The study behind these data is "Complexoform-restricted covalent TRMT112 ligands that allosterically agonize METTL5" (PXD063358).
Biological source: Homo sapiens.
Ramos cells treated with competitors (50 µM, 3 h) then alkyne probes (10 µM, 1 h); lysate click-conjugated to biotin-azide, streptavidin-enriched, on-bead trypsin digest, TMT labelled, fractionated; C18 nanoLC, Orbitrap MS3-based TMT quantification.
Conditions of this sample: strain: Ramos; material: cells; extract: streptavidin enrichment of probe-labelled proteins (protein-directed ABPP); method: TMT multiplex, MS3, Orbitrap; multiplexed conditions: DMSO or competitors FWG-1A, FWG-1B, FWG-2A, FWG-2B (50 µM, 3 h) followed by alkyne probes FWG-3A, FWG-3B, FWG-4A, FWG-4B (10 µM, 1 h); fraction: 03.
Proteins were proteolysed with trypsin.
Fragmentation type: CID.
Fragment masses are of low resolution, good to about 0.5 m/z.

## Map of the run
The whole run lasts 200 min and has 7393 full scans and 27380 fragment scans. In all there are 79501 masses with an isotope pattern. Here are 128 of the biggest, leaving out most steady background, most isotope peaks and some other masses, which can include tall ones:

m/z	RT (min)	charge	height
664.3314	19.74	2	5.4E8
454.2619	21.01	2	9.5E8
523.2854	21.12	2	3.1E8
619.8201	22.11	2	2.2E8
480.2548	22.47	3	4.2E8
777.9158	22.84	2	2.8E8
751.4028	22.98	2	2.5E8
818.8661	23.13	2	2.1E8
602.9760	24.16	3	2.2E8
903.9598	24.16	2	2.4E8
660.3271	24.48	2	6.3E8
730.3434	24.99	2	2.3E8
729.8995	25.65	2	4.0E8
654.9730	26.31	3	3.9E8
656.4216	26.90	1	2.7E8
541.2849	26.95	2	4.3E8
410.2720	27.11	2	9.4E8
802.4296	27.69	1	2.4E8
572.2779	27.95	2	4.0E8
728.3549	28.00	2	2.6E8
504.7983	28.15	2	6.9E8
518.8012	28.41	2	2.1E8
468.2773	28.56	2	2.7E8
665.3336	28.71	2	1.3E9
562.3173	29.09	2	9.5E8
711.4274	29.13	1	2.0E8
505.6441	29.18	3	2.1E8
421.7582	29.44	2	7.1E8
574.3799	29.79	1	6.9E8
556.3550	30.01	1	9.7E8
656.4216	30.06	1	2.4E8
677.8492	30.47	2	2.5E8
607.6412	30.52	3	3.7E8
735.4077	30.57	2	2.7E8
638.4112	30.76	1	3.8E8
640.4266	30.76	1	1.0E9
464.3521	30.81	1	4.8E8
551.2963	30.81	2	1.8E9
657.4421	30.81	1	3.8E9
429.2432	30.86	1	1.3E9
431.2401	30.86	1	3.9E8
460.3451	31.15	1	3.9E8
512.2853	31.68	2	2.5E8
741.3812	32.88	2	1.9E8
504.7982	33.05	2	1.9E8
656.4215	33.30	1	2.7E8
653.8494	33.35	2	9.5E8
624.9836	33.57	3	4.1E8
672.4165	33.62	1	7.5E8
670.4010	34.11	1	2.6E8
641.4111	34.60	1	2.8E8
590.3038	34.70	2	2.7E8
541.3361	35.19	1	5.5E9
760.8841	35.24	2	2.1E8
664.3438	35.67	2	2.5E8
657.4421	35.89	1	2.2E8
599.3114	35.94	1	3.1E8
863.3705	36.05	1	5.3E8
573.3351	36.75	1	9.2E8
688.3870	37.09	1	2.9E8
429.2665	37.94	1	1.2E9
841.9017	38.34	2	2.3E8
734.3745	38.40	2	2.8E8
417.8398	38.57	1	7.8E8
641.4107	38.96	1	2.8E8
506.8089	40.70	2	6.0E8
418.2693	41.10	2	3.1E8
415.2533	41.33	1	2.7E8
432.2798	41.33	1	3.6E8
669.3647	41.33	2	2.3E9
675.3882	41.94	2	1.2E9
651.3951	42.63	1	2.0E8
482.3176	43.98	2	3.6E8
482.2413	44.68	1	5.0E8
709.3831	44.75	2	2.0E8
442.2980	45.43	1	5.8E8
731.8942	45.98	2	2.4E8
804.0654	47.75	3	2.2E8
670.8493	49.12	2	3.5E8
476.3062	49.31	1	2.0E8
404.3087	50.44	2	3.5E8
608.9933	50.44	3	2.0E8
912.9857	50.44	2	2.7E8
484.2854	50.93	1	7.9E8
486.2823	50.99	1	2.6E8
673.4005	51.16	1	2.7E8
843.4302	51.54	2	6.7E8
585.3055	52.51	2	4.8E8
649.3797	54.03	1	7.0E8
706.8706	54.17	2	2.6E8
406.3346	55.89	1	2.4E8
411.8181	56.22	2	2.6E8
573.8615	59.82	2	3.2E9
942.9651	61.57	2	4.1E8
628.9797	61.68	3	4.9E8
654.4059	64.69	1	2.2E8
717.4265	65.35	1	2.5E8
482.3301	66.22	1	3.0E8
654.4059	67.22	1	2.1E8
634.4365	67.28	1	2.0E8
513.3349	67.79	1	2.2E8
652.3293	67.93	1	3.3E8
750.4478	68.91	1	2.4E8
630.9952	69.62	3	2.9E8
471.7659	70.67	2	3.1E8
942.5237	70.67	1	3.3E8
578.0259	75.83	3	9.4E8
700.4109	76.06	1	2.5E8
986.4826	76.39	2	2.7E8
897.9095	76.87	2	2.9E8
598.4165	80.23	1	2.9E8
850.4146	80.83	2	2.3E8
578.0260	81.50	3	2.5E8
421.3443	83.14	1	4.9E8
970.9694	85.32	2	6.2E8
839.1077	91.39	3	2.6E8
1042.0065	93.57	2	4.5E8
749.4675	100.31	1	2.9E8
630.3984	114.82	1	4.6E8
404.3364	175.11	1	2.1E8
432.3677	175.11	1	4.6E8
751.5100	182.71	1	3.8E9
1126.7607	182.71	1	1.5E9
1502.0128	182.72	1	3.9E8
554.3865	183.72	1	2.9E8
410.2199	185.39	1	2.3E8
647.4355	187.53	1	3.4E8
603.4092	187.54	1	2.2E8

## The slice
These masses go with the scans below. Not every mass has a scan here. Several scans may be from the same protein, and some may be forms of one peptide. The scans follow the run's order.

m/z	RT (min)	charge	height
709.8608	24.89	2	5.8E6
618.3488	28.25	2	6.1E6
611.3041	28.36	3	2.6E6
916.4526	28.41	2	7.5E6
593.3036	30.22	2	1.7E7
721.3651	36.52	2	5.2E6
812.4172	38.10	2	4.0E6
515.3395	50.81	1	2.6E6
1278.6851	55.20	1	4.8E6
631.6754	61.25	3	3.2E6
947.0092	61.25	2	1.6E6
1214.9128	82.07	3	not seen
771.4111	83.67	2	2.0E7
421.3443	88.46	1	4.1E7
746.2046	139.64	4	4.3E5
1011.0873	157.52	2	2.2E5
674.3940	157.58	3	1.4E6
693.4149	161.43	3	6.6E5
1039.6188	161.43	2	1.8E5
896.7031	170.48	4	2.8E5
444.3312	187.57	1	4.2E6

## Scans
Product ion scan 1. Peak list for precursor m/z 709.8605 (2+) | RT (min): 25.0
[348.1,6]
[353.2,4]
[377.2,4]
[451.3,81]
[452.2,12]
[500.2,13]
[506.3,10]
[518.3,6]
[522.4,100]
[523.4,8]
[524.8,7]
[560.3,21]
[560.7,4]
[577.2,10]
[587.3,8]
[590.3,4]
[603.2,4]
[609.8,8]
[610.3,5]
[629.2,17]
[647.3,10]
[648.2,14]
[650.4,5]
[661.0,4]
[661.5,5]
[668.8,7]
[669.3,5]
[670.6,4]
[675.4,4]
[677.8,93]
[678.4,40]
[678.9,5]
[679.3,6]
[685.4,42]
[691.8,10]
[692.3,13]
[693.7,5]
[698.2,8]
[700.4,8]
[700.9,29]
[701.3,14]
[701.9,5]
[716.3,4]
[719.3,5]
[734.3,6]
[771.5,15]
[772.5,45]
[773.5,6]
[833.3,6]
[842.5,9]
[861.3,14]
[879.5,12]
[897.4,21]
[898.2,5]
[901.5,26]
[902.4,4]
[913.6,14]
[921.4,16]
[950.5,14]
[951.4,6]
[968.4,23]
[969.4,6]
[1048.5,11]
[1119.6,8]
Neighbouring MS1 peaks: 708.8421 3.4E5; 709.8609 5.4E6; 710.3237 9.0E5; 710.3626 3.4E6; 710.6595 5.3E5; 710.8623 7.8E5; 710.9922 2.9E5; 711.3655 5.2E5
Explained peaks:
* 451.3 = y1
* 522.4 = y2
* 685.4 = y3
* 772.5 = y4
* 901.5 = y5
* 1048.5 = y6
* 524.8 = y6 2+
* 1119.6 = y7
* 560.3 = y7 2+
* 609.8 = y8 2+
* 518.3 = b5
* 647.3 = b6
* 734.3 = b7
* 897.4 = b8
* 968.4 = b9
* 353.2 = b4-H2O
* 500.2 = b5-H2O
* 629.2 = b6-H2O
* 716.3 = b7-H2O
* 950.5 = b9-H2O
* 700.9 = precursor-H2O 2+
* 452.2 = y1 13C
* 523.4 = y2 13C
* 773.5 = y4 13C
* 898.2 = b8 13C
* 902.4 = y5 13C
* 951.4 = b9-H2O 13C
* 969.4 = b9 13C
Candidate: EAVAM[Oxidation]ESYAK[TMTpro] (99%)

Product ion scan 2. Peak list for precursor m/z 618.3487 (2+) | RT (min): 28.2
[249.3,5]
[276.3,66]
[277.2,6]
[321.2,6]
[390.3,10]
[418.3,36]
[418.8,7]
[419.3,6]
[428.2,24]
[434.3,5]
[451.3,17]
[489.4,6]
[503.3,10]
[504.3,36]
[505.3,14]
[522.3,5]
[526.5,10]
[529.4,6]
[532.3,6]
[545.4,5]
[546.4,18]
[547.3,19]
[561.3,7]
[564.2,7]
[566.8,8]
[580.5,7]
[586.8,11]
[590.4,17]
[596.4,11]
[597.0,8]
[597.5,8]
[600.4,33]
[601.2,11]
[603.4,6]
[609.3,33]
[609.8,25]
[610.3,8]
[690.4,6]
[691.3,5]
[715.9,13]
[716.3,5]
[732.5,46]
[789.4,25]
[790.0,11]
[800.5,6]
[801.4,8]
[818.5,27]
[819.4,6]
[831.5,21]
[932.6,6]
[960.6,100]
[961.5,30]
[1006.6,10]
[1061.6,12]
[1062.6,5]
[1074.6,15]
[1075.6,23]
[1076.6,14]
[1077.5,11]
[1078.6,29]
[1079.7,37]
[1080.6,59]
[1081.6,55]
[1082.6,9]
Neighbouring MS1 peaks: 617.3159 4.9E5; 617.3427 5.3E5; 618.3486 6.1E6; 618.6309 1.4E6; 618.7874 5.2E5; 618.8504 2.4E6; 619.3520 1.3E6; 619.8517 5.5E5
Explained peaks:
* 276.3 = y2
* 504.3 = y4
* 690.4 = y6
* 818.5 = y7
* 418.3 = b1
* 546.4 = b2
* 603.4 = b3
* 732.5 = b4
* 831.5 = b5
* 960.6 = b6
* 1061.6 = b7
* 800.5 = y7-H2O
* 801.4 = y7-NH3
* 529.4 = b2-NH3
* 390.3 = a1
* 932.6 = a6
* 609.3 = precursor-H2O 2+
* 505.3 = y4 13C
* 819.4 = y7 13C
* 961.5 = b6 13C
* 1062.6 = b7 13C
Candidate: [TMTpro]-IQGEVETR (99%)

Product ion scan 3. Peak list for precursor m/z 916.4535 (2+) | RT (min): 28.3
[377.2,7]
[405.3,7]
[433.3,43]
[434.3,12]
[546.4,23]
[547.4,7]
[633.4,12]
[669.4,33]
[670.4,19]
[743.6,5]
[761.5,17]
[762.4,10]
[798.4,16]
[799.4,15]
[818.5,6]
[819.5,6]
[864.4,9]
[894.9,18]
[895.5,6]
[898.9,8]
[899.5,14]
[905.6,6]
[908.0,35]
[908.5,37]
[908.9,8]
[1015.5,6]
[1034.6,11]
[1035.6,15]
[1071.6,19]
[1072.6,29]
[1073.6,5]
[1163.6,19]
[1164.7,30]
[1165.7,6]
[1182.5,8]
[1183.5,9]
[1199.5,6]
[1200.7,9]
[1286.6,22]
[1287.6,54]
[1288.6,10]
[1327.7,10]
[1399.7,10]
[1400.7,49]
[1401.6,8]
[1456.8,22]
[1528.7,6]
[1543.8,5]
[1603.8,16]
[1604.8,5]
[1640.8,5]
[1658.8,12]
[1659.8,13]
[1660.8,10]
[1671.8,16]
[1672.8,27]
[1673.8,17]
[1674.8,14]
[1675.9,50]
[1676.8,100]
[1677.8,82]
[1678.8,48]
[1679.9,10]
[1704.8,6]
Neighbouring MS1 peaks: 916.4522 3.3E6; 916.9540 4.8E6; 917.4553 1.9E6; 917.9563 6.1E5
Explained peaks:
* 377.2 = y3
* 669.4 = y5
* 798.4 = y6
* 1071.6 = y9
* 1199.5 = y10
* 1286.6 = y11
* 1399.7 = y12
* 433.3 = b1
* 546.4 = b2
* 633.4 = b3
* 761.5 = b4
* 818.5 = b5
* 905.6 = b6
* 1034.6 = b7
* 1163.6 = b8
* 1182.5 = y10-NH3
* 743.6 = b4-H2O
* 1640.8 = b12-NH3
* 405.3 = a1
* 1528.7 = a11
* 434.3 = b1 13C
* 547.4 = b2 13C
* 762.4 = b4 13C
Candidate: [TMTpro]-QLSQGSEEYETTR (99%)

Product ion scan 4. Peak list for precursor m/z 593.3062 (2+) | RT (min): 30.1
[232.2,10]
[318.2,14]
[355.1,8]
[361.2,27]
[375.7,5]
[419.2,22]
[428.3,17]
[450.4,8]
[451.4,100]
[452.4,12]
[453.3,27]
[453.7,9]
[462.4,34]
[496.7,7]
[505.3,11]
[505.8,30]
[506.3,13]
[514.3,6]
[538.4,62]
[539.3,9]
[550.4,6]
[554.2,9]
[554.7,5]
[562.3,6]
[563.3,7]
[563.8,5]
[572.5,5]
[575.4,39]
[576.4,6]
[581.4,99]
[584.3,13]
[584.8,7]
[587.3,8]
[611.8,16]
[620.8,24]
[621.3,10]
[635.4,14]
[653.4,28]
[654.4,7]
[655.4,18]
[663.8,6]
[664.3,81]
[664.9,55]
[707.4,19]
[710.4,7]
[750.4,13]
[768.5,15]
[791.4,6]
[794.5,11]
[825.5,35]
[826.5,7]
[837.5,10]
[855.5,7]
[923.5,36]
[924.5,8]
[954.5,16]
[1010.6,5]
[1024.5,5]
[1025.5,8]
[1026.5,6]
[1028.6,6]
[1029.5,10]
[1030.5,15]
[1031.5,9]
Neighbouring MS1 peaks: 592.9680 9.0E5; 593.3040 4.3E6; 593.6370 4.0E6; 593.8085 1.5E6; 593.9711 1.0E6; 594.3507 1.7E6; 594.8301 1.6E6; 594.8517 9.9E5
Explained peaks:
* 232.2 = y2
* 361.2 = y3
* 581.4 = b2
* 710.4 = b3
* 825.5 = b4
* 954.5 = b5
* 587.3 = y5-H2O
* 563.3 = b2-H2O
* 584.3 = precursor-H2O 2+
* 826.5 = b4 13C
Candidate: [TMTpro]-YLEDEGR (90%)

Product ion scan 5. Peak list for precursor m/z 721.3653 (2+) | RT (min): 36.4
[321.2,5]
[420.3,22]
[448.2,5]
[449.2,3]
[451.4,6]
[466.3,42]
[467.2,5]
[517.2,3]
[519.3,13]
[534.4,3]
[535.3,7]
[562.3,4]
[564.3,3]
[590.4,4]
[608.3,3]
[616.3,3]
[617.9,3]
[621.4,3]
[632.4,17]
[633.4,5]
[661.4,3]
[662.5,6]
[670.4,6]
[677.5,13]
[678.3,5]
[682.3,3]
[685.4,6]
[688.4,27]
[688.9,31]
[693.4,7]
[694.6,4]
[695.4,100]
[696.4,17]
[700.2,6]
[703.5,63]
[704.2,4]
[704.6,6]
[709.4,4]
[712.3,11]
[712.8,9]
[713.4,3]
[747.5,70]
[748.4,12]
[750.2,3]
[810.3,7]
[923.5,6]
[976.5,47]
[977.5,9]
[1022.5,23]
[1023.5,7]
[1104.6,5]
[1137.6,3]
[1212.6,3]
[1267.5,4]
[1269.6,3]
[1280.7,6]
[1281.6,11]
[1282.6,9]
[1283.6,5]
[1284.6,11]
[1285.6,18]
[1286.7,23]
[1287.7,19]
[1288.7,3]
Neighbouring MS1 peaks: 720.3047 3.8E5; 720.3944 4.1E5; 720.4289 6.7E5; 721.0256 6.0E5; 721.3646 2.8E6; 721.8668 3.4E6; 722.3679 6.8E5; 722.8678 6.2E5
Explained peaks:
* 466.3 = y3
* 695.4 = y6
* 810.3 = y7
* 923.5 = y8
* 1022.5 = y9
* 420.3 = b1
* 519.3 = b2
* 632.4 = b3
* 747.5 = b4
* 976.5 = b7
* 1104.6 = b8
* 1267.5 = b9
* 321.2 = y2-NH3
* 448.2 = y3-H2O
* 564.3 = y4-NH3
* 712.3 = precursor-H2O 2+
* 467.2 = y3 13C
* 633.4 = b3 13C
* 696.4 = y6 13C
* 748.4 = b4 13C
* 977.5 = b7 13C
* 1023.5 = y9 13C
Candidate: [TMTpro]-DVIDGGDQYR (99%)

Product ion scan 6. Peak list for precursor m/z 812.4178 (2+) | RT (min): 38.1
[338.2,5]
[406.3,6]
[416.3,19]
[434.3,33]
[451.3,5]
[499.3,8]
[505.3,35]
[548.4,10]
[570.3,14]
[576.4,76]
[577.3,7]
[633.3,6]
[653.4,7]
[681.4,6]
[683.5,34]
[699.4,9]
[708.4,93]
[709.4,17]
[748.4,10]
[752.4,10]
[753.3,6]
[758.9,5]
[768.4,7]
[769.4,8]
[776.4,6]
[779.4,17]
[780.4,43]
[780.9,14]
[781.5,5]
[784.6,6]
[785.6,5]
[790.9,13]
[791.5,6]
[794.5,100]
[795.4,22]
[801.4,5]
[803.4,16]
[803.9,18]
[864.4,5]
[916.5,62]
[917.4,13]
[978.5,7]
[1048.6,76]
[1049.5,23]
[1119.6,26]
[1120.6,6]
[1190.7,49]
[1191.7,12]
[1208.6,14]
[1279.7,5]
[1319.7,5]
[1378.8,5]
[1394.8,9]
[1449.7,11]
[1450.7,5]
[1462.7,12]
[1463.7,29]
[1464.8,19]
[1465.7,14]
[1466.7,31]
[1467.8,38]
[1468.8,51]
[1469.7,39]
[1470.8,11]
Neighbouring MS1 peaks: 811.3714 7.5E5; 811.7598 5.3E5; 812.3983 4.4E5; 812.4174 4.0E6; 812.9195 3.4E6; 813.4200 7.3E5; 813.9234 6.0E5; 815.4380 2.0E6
Explained peaks:
* 416.3 = y4
* 708.4 = y6
* 1048.6 = y9
* 1119.6 = y10
* 1190.7 = y11
* 434.3 = b1
* 505.3 = b2
* 576.4 = b3
* 801.4 = b5
* 916.5 = b6
* 1208.6 = b8
* 1279.7 = b9
* 1378.8 = b10
* 1449.7 = b11
* 784.6 = b5-NH3
* 406.3 = a1
* 548.4 = a3
* 803.4 = precursor-H2O 2+
* 577.3 = b3 13C
* 709.4 = y6 13C
* 917.4 = b6 13C
* 1049.5 = y9 13C
* 1120.6 = y10 13C
* 1191.7 = y11 13C
* 1450.7 = b11 13C
Candidate: [TMTpro]-EAAPQDYEAVAR (99%)

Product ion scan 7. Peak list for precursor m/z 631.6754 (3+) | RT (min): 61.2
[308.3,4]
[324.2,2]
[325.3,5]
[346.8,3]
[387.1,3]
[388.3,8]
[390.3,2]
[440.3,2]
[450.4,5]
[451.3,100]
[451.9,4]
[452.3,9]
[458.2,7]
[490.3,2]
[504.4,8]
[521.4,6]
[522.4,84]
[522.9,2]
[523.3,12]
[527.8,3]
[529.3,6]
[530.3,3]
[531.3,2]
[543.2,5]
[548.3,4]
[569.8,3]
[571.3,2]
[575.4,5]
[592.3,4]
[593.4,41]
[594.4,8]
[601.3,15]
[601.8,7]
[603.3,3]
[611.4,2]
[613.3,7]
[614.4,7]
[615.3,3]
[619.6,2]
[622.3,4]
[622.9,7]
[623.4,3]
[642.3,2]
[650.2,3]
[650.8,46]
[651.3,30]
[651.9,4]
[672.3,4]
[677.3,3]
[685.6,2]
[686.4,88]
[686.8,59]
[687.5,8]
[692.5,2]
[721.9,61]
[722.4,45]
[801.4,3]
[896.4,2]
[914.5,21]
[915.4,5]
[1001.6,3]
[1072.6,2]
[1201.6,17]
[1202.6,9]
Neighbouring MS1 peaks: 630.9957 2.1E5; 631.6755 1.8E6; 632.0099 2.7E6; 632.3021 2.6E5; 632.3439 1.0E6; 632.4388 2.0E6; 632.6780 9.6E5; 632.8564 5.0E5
Explained peaks:
* 451.3 = y1
* 522.4 = y2
* 593.4 = y3
* 692.5 = y4
* 490.3 = y7 2+
* 611.4 = y9 2+
* 543.2 = b5
* 672.3 = b6
* 801.4 = b7
* 914.5 = b8
* 1001.6 = b9
* 1072.6 = b10
* 1201.6 = b11
* 601.3 = b11 2+
* 650.8 = b12 2+
* 686.4 = b13 2+
* 721.9 = b14 2+
* 504.4 = y2-H2O
* 575.4 = y3-H2O
* 896.4 = b8-H2O
* 594.4 = y3 13C
* 915.4 = b8 13C
* 1202.6 = b11 13C
Candidate: LAETQEEISAEVAAK[TMTpro] (99%)

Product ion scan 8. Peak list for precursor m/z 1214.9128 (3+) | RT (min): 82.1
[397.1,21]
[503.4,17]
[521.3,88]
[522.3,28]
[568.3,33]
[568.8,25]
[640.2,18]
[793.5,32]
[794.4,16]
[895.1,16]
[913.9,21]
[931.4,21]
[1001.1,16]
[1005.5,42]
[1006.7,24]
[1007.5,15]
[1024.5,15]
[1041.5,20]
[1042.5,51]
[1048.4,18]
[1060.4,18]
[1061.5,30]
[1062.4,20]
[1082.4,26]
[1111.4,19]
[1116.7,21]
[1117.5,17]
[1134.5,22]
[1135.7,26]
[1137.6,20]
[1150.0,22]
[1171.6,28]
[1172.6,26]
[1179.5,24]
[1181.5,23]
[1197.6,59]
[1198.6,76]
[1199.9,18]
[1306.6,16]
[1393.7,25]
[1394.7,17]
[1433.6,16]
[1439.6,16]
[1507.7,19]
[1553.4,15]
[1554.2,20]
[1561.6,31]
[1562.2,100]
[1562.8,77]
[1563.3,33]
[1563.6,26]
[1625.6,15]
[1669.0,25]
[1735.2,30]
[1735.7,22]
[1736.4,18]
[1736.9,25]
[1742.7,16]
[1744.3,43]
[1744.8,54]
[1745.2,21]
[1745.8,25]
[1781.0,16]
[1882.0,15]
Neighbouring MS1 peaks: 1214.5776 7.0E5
Explained peaks:
* 793.5 = y4
* 1005.5 = y6
* 1134.5 = y7
* 568.3 = y7 2+
* 1306.6 = y9
* 1393.7 = y10
* 1625.6 = y26 2+
* 521.3 = b2
* 931.4 = b6
* 1060.4 = b7
* 1561.6 = b11
* 1042.5 = b7-H2O
* 1041.5 = y16 2+ or y25 3+
* 522.3 = b2 13C
* 794.4 = y4 13C
* 1006.7 = y6 13C
* 1394.7 = y10 13C
Candidate: [TMTpro]-SEPPSEENEEESITLC[Carbamidomethyl]LSGDEPDAK[TMTpro]DR isolated at M+1 (80%) / [TMTpro]-SEPPSEEN[Deamidated]EEESITLC[Carbamidomethyl]LSGDEPDAK[TMTpro]DR (10%)
Deamidation and a 13C precursor both add about 1 Da.

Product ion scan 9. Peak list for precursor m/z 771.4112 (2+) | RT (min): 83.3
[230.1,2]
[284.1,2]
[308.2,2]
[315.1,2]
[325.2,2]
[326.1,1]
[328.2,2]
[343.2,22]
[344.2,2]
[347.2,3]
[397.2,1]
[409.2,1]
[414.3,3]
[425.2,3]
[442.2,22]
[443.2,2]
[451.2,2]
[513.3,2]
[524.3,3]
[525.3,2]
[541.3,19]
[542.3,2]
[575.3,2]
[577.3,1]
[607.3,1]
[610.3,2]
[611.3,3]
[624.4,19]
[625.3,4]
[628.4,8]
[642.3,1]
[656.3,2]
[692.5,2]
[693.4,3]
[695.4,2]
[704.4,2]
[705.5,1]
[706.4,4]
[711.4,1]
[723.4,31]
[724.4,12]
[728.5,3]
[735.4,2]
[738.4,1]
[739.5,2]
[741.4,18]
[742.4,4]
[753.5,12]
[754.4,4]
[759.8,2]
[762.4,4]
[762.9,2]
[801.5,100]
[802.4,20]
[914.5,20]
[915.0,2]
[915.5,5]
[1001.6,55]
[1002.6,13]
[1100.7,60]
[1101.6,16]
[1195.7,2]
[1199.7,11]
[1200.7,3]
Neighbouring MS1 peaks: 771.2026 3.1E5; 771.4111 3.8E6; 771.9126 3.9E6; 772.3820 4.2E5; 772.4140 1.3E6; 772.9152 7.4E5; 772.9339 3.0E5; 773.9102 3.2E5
Explained peaks:
* 347.2 = y3
* 704.4 = y6
* 801.5 = y7
* 914.5 = y8
* 1001.6 = y9
* 1100.7 = y10
* 1199.7 = y11
* 343.2 = b3
* 442.2 = b4
* 541.3 = b5
* 628.4 = b6
* 741.4 = b7
* 1195.7 = b11
* 425.2 = b4-NH3
* 524.3 = b5-NH3
* 610.3 = b6-H2O
* 611.3 = b6-NH3
* 723.4 = b7-H2O
* 414.3 = a4
* 762.4 = precursor-H2O 2+
* 443.2 = b4 13C
* 542.3 = b5 13C
* 742.4 = b7 13C
* 802.4 = y7 13C
* 1002.6 = y9 13C
* 1101.6 = y10 13C
* 1200.7 = y11 13C
Candidate: NDLVVSLPEEVTAR (99%)

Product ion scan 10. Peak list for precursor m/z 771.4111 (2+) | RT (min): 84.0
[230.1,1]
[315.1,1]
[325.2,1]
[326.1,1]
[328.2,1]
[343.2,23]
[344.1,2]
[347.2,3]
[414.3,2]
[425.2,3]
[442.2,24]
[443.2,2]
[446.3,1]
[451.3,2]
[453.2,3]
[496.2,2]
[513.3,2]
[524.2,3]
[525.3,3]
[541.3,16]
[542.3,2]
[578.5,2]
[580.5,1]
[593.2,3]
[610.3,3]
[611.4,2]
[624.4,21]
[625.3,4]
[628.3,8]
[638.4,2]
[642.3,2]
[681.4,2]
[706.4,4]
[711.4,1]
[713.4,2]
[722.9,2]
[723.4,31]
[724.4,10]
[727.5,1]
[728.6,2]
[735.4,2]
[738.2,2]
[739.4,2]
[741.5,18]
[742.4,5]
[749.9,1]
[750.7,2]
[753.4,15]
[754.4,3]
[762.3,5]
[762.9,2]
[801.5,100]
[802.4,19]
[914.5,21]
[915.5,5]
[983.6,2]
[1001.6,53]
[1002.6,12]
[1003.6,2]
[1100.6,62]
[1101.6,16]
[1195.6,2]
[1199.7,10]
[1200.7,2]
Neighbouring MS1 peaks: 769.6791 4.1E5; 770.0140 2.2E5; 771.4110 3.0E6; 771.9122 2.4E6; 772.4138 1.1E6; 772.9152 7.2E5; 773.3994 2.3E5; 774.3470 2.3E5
The same precursor as scan 9. Shared peaks include that scan's b7, b11, y3, y7, y8, y9, y10 and y11.
Explained peaks:
* 347.2 = y3
* 446.3 = y4
* 801.5 = y7
* 914.5 = y8
* 1001.6 = y9
* 1100.6 = y10
* 1199.7 = y11
* 343.2 = b3
* 442.2 = b4
* 541.3 = b5
* 628.3 = b6
* 741.5 = b7
* 1195.6 = b11
* 983.6 = y9-H2O
* 425.2 = b4-NH3
* 524.2 = b5-NH3
* 610.3 = b6-H2O
* 723.4 = b7-H2O
* 414.3 = a4
* 713.4 = a7
* 443.2 = b4 13C
* 542.3 = b5 13C
* 742.4 = b7 13C
* 802.4 = y7 13C
* 915.5 = y8 13C
* 1002.6 = y9 13C
* 1101.6 = y10 13C
* 1200.7 = y11 13C
Candidate: NDLVVSLPEEVTAR (99%)

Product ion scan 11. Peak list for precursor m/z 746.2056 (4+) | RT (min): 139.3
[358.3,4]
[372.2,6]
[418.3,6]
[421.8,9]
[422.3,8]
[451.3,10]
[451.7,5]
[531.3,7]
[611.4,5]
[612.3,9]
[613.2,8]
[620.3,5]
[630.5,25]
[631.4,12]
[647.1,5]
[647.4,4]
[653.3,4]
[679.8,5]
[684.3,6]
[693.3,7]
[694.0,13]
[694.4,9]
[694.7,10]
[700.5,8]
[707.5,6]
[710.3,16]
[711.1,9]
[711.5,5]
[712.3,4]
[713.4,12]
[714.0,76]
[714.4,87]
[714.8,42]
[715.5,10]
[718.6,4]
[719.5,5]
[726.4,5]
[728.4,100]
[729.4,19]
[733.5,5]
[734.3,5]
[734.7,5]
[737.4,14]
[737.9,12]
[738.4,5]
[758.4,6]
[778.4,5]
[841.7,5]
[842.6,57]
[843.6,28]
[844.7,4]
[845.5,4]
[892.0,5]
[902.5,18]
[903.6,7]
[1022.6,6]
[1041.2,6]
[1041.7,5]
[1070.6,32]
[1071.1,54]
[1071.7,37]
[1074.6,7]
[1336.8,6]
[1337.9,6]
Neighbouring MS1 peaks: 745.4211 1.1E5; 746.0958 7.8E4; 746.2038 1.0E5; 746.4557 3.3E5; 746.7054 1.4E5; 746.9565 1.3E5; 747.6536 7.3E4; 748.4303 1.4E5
Explained peaks:
* 902.5 = y9
* 451.7 = y9 2+
* 714.0 = y14 2+
* 1070.6 = y18 2+
* 418.3 = b1
* 531.3 = b2
* 630.5 = b3
* 842.6 = b5
* 700.5 = y7-H2O
* 843.6 = b5 13C
* 903.6 = y9 13C
Candidate: [TMTpro]-LIVLVPPSK[TMTpro]PTVNIPSSATIGNR (90%)

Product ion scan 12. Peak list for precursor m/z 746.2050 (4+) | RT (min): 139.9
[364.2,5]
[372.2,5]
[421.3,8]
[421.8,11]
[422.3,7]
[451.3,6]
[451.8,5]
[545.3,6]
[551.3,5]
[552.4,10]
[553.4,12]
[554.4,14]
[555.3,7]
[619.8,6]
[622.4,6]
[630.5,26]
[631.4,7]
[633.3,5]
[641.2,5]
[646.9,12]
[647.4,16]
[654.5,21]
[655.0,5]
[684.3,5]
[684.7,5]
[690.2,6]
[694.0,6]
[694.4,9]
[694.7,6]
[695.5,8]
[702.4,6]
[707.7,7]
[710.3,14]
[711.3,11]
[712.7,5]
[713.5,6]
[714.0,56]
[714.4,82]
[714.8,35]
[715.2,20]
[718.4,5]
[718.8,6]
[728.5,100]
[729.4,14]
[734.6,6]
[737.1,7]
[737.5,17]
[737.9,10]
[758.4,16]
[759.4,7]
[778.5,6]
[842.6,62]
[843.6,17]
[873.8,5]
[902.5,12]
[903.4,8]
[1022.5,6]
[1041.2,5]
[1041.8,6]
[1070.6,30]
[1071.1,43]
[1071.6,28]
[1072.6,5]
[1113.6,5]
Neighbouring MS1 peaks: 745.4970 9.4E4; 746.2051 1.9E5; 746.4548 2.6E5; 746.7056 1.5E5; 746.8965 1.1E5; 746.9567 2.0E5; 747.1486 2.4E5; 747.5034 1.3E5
Same precursor as scan 11. Shared peaks include that scan's b3, b5, y9, y14 2+ and y18 2+.
Explained peaks:
* 718.4 = y7
* 902.5 = y9
* 714.0 = y14 2+
* 1071.1 = y18 2+
* 630.5 = b3
* 842.6 = b5
* 421.8 = b5 2+
* 843.6 = b5 13C
* 903.4 = y9 13C
Candidate: [TMTpro]-LIVLVPPSK[TMTpro]PTVNIPSSATIGNR (90%)

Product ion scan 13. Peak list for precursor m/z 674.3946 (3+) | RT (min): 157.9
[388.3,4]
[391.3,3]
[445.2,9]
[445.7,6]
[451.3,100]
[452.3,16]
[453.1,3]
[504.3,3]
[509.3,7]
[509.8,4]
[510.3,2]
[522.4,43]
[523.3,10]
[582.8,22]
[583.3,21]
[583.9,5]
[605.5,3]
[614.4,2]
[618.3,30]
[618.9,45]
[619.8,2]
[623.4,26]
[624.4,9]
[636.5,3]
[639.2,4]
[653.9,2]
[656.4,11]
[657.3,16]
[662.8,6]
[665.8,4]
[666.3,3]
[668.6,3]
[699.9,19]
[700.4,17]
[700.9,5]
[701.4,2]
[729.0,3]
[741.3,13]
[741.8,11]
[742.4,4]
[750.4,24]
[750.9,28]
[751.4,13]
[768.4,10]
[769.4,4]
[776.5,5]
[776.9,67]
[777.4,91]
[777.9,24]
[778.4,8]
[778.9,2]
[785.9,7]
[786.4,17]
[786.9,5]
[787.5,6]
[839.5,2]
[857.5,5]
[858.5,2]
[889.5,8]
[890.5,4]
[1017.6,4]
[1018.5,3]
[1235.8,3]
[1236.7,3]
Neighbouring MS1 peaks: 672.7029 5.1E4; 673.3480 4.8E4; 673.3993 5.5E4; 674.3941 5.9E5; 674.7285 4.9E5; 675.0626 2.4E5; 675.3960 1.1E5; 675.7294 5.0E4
Explained peaks:
* 451.3 = y1
* 522.4 = y2
* 623.4 = y3
* 786.4 = y4
* 857.5 = y5
* 509.3 = b2
* 776.5 = b5
* 889.5 = b6
* 445.2 = b6 2+
* 1017.6 = b7
* 582.8 = b8 2+
* 1235.8 = b9
* 618.3 = b9 2+
* 699.9 = b10 2+
* 750.9 = b11 2+
* 504.3 = y2-H2O
* 605.5 = y3-H2O
* 768.4 = y4-H2O
* 741.3 = b11-H2O 2+
* 777.4 = b12-H2O 2+
* 452.3 = y1 13C
* 523.3 = y2 13C
* 624.4 = y3 13C
* 769.4 = y4-H2O 13C
* 858.5 = y5 13C
* 890.5 = b6 13C
Candidate: [TMTpro]-GFGPLLQFAYTAK[TMTpro] (99%)

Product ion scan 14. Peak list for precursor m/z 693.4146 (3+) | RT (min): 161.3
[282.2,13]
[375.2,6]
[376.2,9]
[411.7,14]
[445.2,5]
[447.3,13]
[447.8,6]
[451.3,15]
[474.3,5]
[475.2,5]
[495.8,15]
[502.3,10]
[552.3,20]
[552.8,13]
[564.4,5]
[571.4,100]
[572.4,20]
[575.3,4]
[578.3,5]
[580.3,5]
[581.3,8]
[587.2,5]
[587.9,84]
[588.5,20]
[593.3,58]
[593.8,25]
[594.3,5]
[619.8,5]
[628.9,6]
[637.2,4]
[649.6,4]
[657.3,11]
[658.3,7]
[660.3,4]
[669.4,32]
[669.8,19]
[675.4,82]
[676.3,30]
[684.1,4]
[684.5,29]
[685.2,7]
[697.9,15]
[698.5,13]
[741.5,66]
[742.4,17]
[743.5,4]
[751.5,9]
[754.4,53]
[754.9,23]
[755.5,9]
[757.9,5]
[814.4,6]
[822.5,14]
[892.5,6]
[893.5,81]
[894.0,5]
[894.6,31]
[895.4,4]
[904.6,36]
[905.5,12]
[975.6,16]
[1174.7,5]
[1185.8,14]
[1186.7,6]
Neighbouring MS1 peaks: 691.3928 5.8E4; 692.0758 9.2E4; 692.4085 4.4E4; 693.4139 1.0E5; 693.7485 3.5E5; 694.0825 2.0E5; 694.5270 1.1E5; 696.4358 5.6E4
Explained peaks:
* 375.2 = y3
* 474.3 = y4
* 571.4 = y5
* 684.5 = y6
* 741.5 = y7
* 904.6 = y8
* 975.6 = y9
* 1185.8 = y11
* 593.3 = y11 2+
* 628.9 = y12 2+
* 581.3 = b2
* 751.5 = b4
* 376.2 = b4 2+
* 822.5 = b5
* 893.5 = b6
* 552.3 = b8 2+
* 1174.7 = b9
* 587.9 = b9 2+
* 669.4 = b10 2+
* 697.9 = b11 2+
* 754.4 = b12 2+
* 684.1 = y14-H2O 2+
* 572.4 = y5 13C
* 742.4 = y7 13C
* 905.5 = y8 13C
* 1186.7 = y11 13C
Candidate: [TMTpro]-YLIGAAPIAYGLPVSLR (99%)

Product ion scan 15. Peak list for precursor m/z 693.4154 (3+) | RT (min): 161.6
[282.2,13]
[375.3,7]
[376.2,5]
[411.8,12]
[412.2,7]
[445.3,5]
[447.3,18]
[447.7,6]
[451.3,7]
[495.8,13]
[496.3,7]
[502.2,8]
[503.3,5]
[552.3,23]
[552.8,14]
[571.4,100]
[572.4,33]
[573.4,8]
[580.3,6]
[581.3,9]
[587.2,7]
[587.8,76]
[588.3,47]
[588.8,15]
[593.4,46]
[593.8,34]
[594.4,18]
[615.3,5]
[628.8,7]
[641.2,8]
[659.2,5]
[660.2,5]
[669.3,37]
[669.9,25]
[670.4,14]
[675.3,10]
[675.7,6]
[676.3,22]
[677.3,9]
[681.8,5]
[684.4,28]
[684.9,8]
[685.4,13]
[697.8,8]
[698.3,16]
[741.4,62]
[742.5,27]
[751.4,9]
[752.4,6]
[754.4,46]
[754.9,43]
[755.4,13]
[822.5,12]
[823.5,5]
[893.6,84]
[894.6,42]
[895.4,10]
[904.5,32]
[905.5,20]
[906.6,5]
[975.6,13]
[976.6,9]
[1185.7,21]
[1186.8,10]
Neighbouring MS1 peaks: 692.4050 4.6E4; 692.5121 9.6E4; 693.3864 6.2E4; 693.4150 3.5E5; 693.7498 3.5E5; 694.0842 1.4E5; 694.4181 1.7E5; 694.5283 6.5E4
Same precursor as scan 14 and at about the same time. Recurring here: scan 14's y5, y6, y7, y8, y9, y11, y11 2+ and y12 2+.
Explained peaks:
* 375.3 = y3
* 571.4 = y5
* 684.4 = y6
* 741.4 = y7
* 904.5 = y8
* 975.6 = y9
* 1185.7 = y11
* 593.4 = y11 2+
* 628.8 = y12 2+
* 581.3 = b2
* 751.4 = b4
* 822.5 = b5
* 411.8 = b5 2+
* 893.6 = b6
* 447.3 = b6 2+
* 495.8 = b7 2+
* 552.3 = b8 2+
* 587.8 = b9 2+
* 669.3 = b10 2+
* 698.3 = b11 2+
* 754.4 = b12 2+
* 572.4 = y5 13C
* 742.5 = y7 13C
* 823.5 = b5 13C
* 894.6 = b6 13C
* 905.5 = y8 13C
* 976.6 = y9 13C
* 1186.8 = y11 13C
Candidate: [TMTpro]-YLIGAAPIAYGLPVSLR (99%)

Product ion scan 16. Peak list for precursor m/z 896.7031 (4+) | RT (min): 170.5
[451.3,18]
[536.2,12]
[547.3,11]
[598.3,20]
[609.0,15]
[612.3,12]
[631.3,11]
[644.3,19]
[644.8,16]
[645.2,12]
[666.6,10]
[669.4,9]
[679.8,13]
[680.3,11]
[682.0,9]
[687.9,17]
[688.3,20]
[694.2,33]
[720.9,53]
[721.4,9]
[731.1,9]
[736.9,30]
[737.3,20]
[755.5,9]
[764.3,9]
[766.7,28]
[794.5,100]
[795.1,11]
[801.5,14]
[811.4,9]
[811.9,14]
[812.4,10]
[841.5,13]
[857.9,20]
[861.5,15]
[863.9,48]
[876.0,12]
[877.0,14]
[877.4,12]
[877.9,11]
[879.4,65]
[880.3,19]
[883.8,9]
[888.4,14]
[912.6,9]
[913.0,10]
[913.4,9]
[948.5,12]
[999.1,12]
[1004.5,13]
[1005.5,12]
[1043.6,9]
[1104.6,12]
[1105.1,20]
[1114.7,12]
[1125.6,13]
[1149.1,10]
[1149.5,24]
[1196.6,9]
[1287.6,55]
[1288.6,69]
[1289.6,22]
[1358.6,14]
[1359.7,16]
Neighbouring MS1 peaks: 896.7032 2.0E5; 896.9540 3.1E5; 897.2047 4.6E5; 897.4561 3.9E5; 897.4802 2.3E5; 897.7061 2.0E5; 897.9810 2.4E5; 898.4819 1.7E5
Explained peaks:
* 547.3 = y5
* 694.2 = y6
* 841.5 = y7
* 1004.5 = y8
* 1287.6 = y11
* 1358.6 = y12
* 801.5 = b6
* 888.4 = b7
* 912.6 = b16 2+
* 1149.1 = b21 2+
Candidate: [TMTpro]-ALALGASTVM[Oxidation]M[Oxidation]GSLLAATTEAPGEYFFSDGIR (90%)

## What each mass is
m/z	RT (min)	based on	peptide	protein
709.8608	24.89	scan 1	EAVAM[Oxidation]ESYAK[TMTpro]	CCT2
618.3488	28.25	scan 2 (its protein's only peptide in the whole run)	[TMTpro]-IQGEVETR	NEMP1 (rests on one peptide)
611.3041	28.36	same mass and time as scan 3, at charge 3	[TMTpro]-QLSQGSEEYETTR	ELL
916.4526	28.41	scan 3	[TMTpro]-QLSQGSEEYETTR	ELL
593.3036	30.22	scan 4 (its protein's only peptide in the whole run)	[TMTpro]-YLEDEGR	R3HDM4 (rests on one peptide)
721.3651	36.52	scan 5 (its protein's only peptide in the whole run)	[TMTpro]-DVIDGGDQYR	PRORP (rests on one peptide)
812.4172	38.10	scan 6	[TMTpro]-EAAPQDYEAVAR	ESPL1
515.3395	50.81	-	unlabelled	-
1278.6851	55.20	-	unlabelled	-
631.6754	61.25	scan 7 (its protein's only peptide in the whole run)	LAETQEEISAEVAAK[TMTpro]	LUC7L2 (rests on one peptide)
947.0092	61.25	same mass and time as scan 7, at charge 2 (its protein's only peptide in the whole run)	LAETQEEISAEVAAK[TMTpro]	LUC7L2 (rests on one peptide)
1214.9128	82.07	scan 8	[TMTpro]-SEPPSEENEEESITLC[Carbamidomethyl]LSGDEPDAK[TMTpro]DR isolated at M+1 (uncertain)	BACH2
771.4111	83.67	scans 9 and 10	NDLVVSLPEEVTAR	BACH2
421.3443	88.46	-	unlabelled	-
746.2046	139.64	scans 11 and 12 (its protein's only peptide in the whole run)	[TMTpro]-LIVLVPPSK[TMTpro]PTVNIPSSATIGNR	F11R (rests on one peptide)
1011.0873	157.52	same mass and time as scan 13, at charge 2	[TMTpro]-GFGPLLQFAYTAK[TMTpro]	BACH2
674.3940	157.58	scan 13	[TMTpro]-GFGPLLQFAYTAK[TMTpro]	BACH2
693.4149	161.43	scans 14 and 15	[TMTpro]-YLIGAAPIAYGLPVSLR	ESPL1
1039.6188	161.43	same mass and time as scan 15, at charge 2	[TMTpro]-YLIGAAPIAYGLPVSLR	ESPL1
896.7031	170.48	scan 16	[TMTpro]-ALALGASTVM[Oxidation]M[Oxidation]GSLLAATTEAPGEYFFSDGIR	IMPDH2
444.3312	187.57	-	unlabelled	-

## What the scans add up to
- Scans 6, 14 and 15: 2 peptides of Separin (ESPL1, Q14674). These scans cover residues 134-145 and 2104-2120 of its 2120 residues.
- Scans 8, 9, 10 and 13: 3 peptides of Transcription regulator protein BACH2 (BACH2, Q9BYV9). These scans cover residues 72-98 and 277-303 of its 841 residues.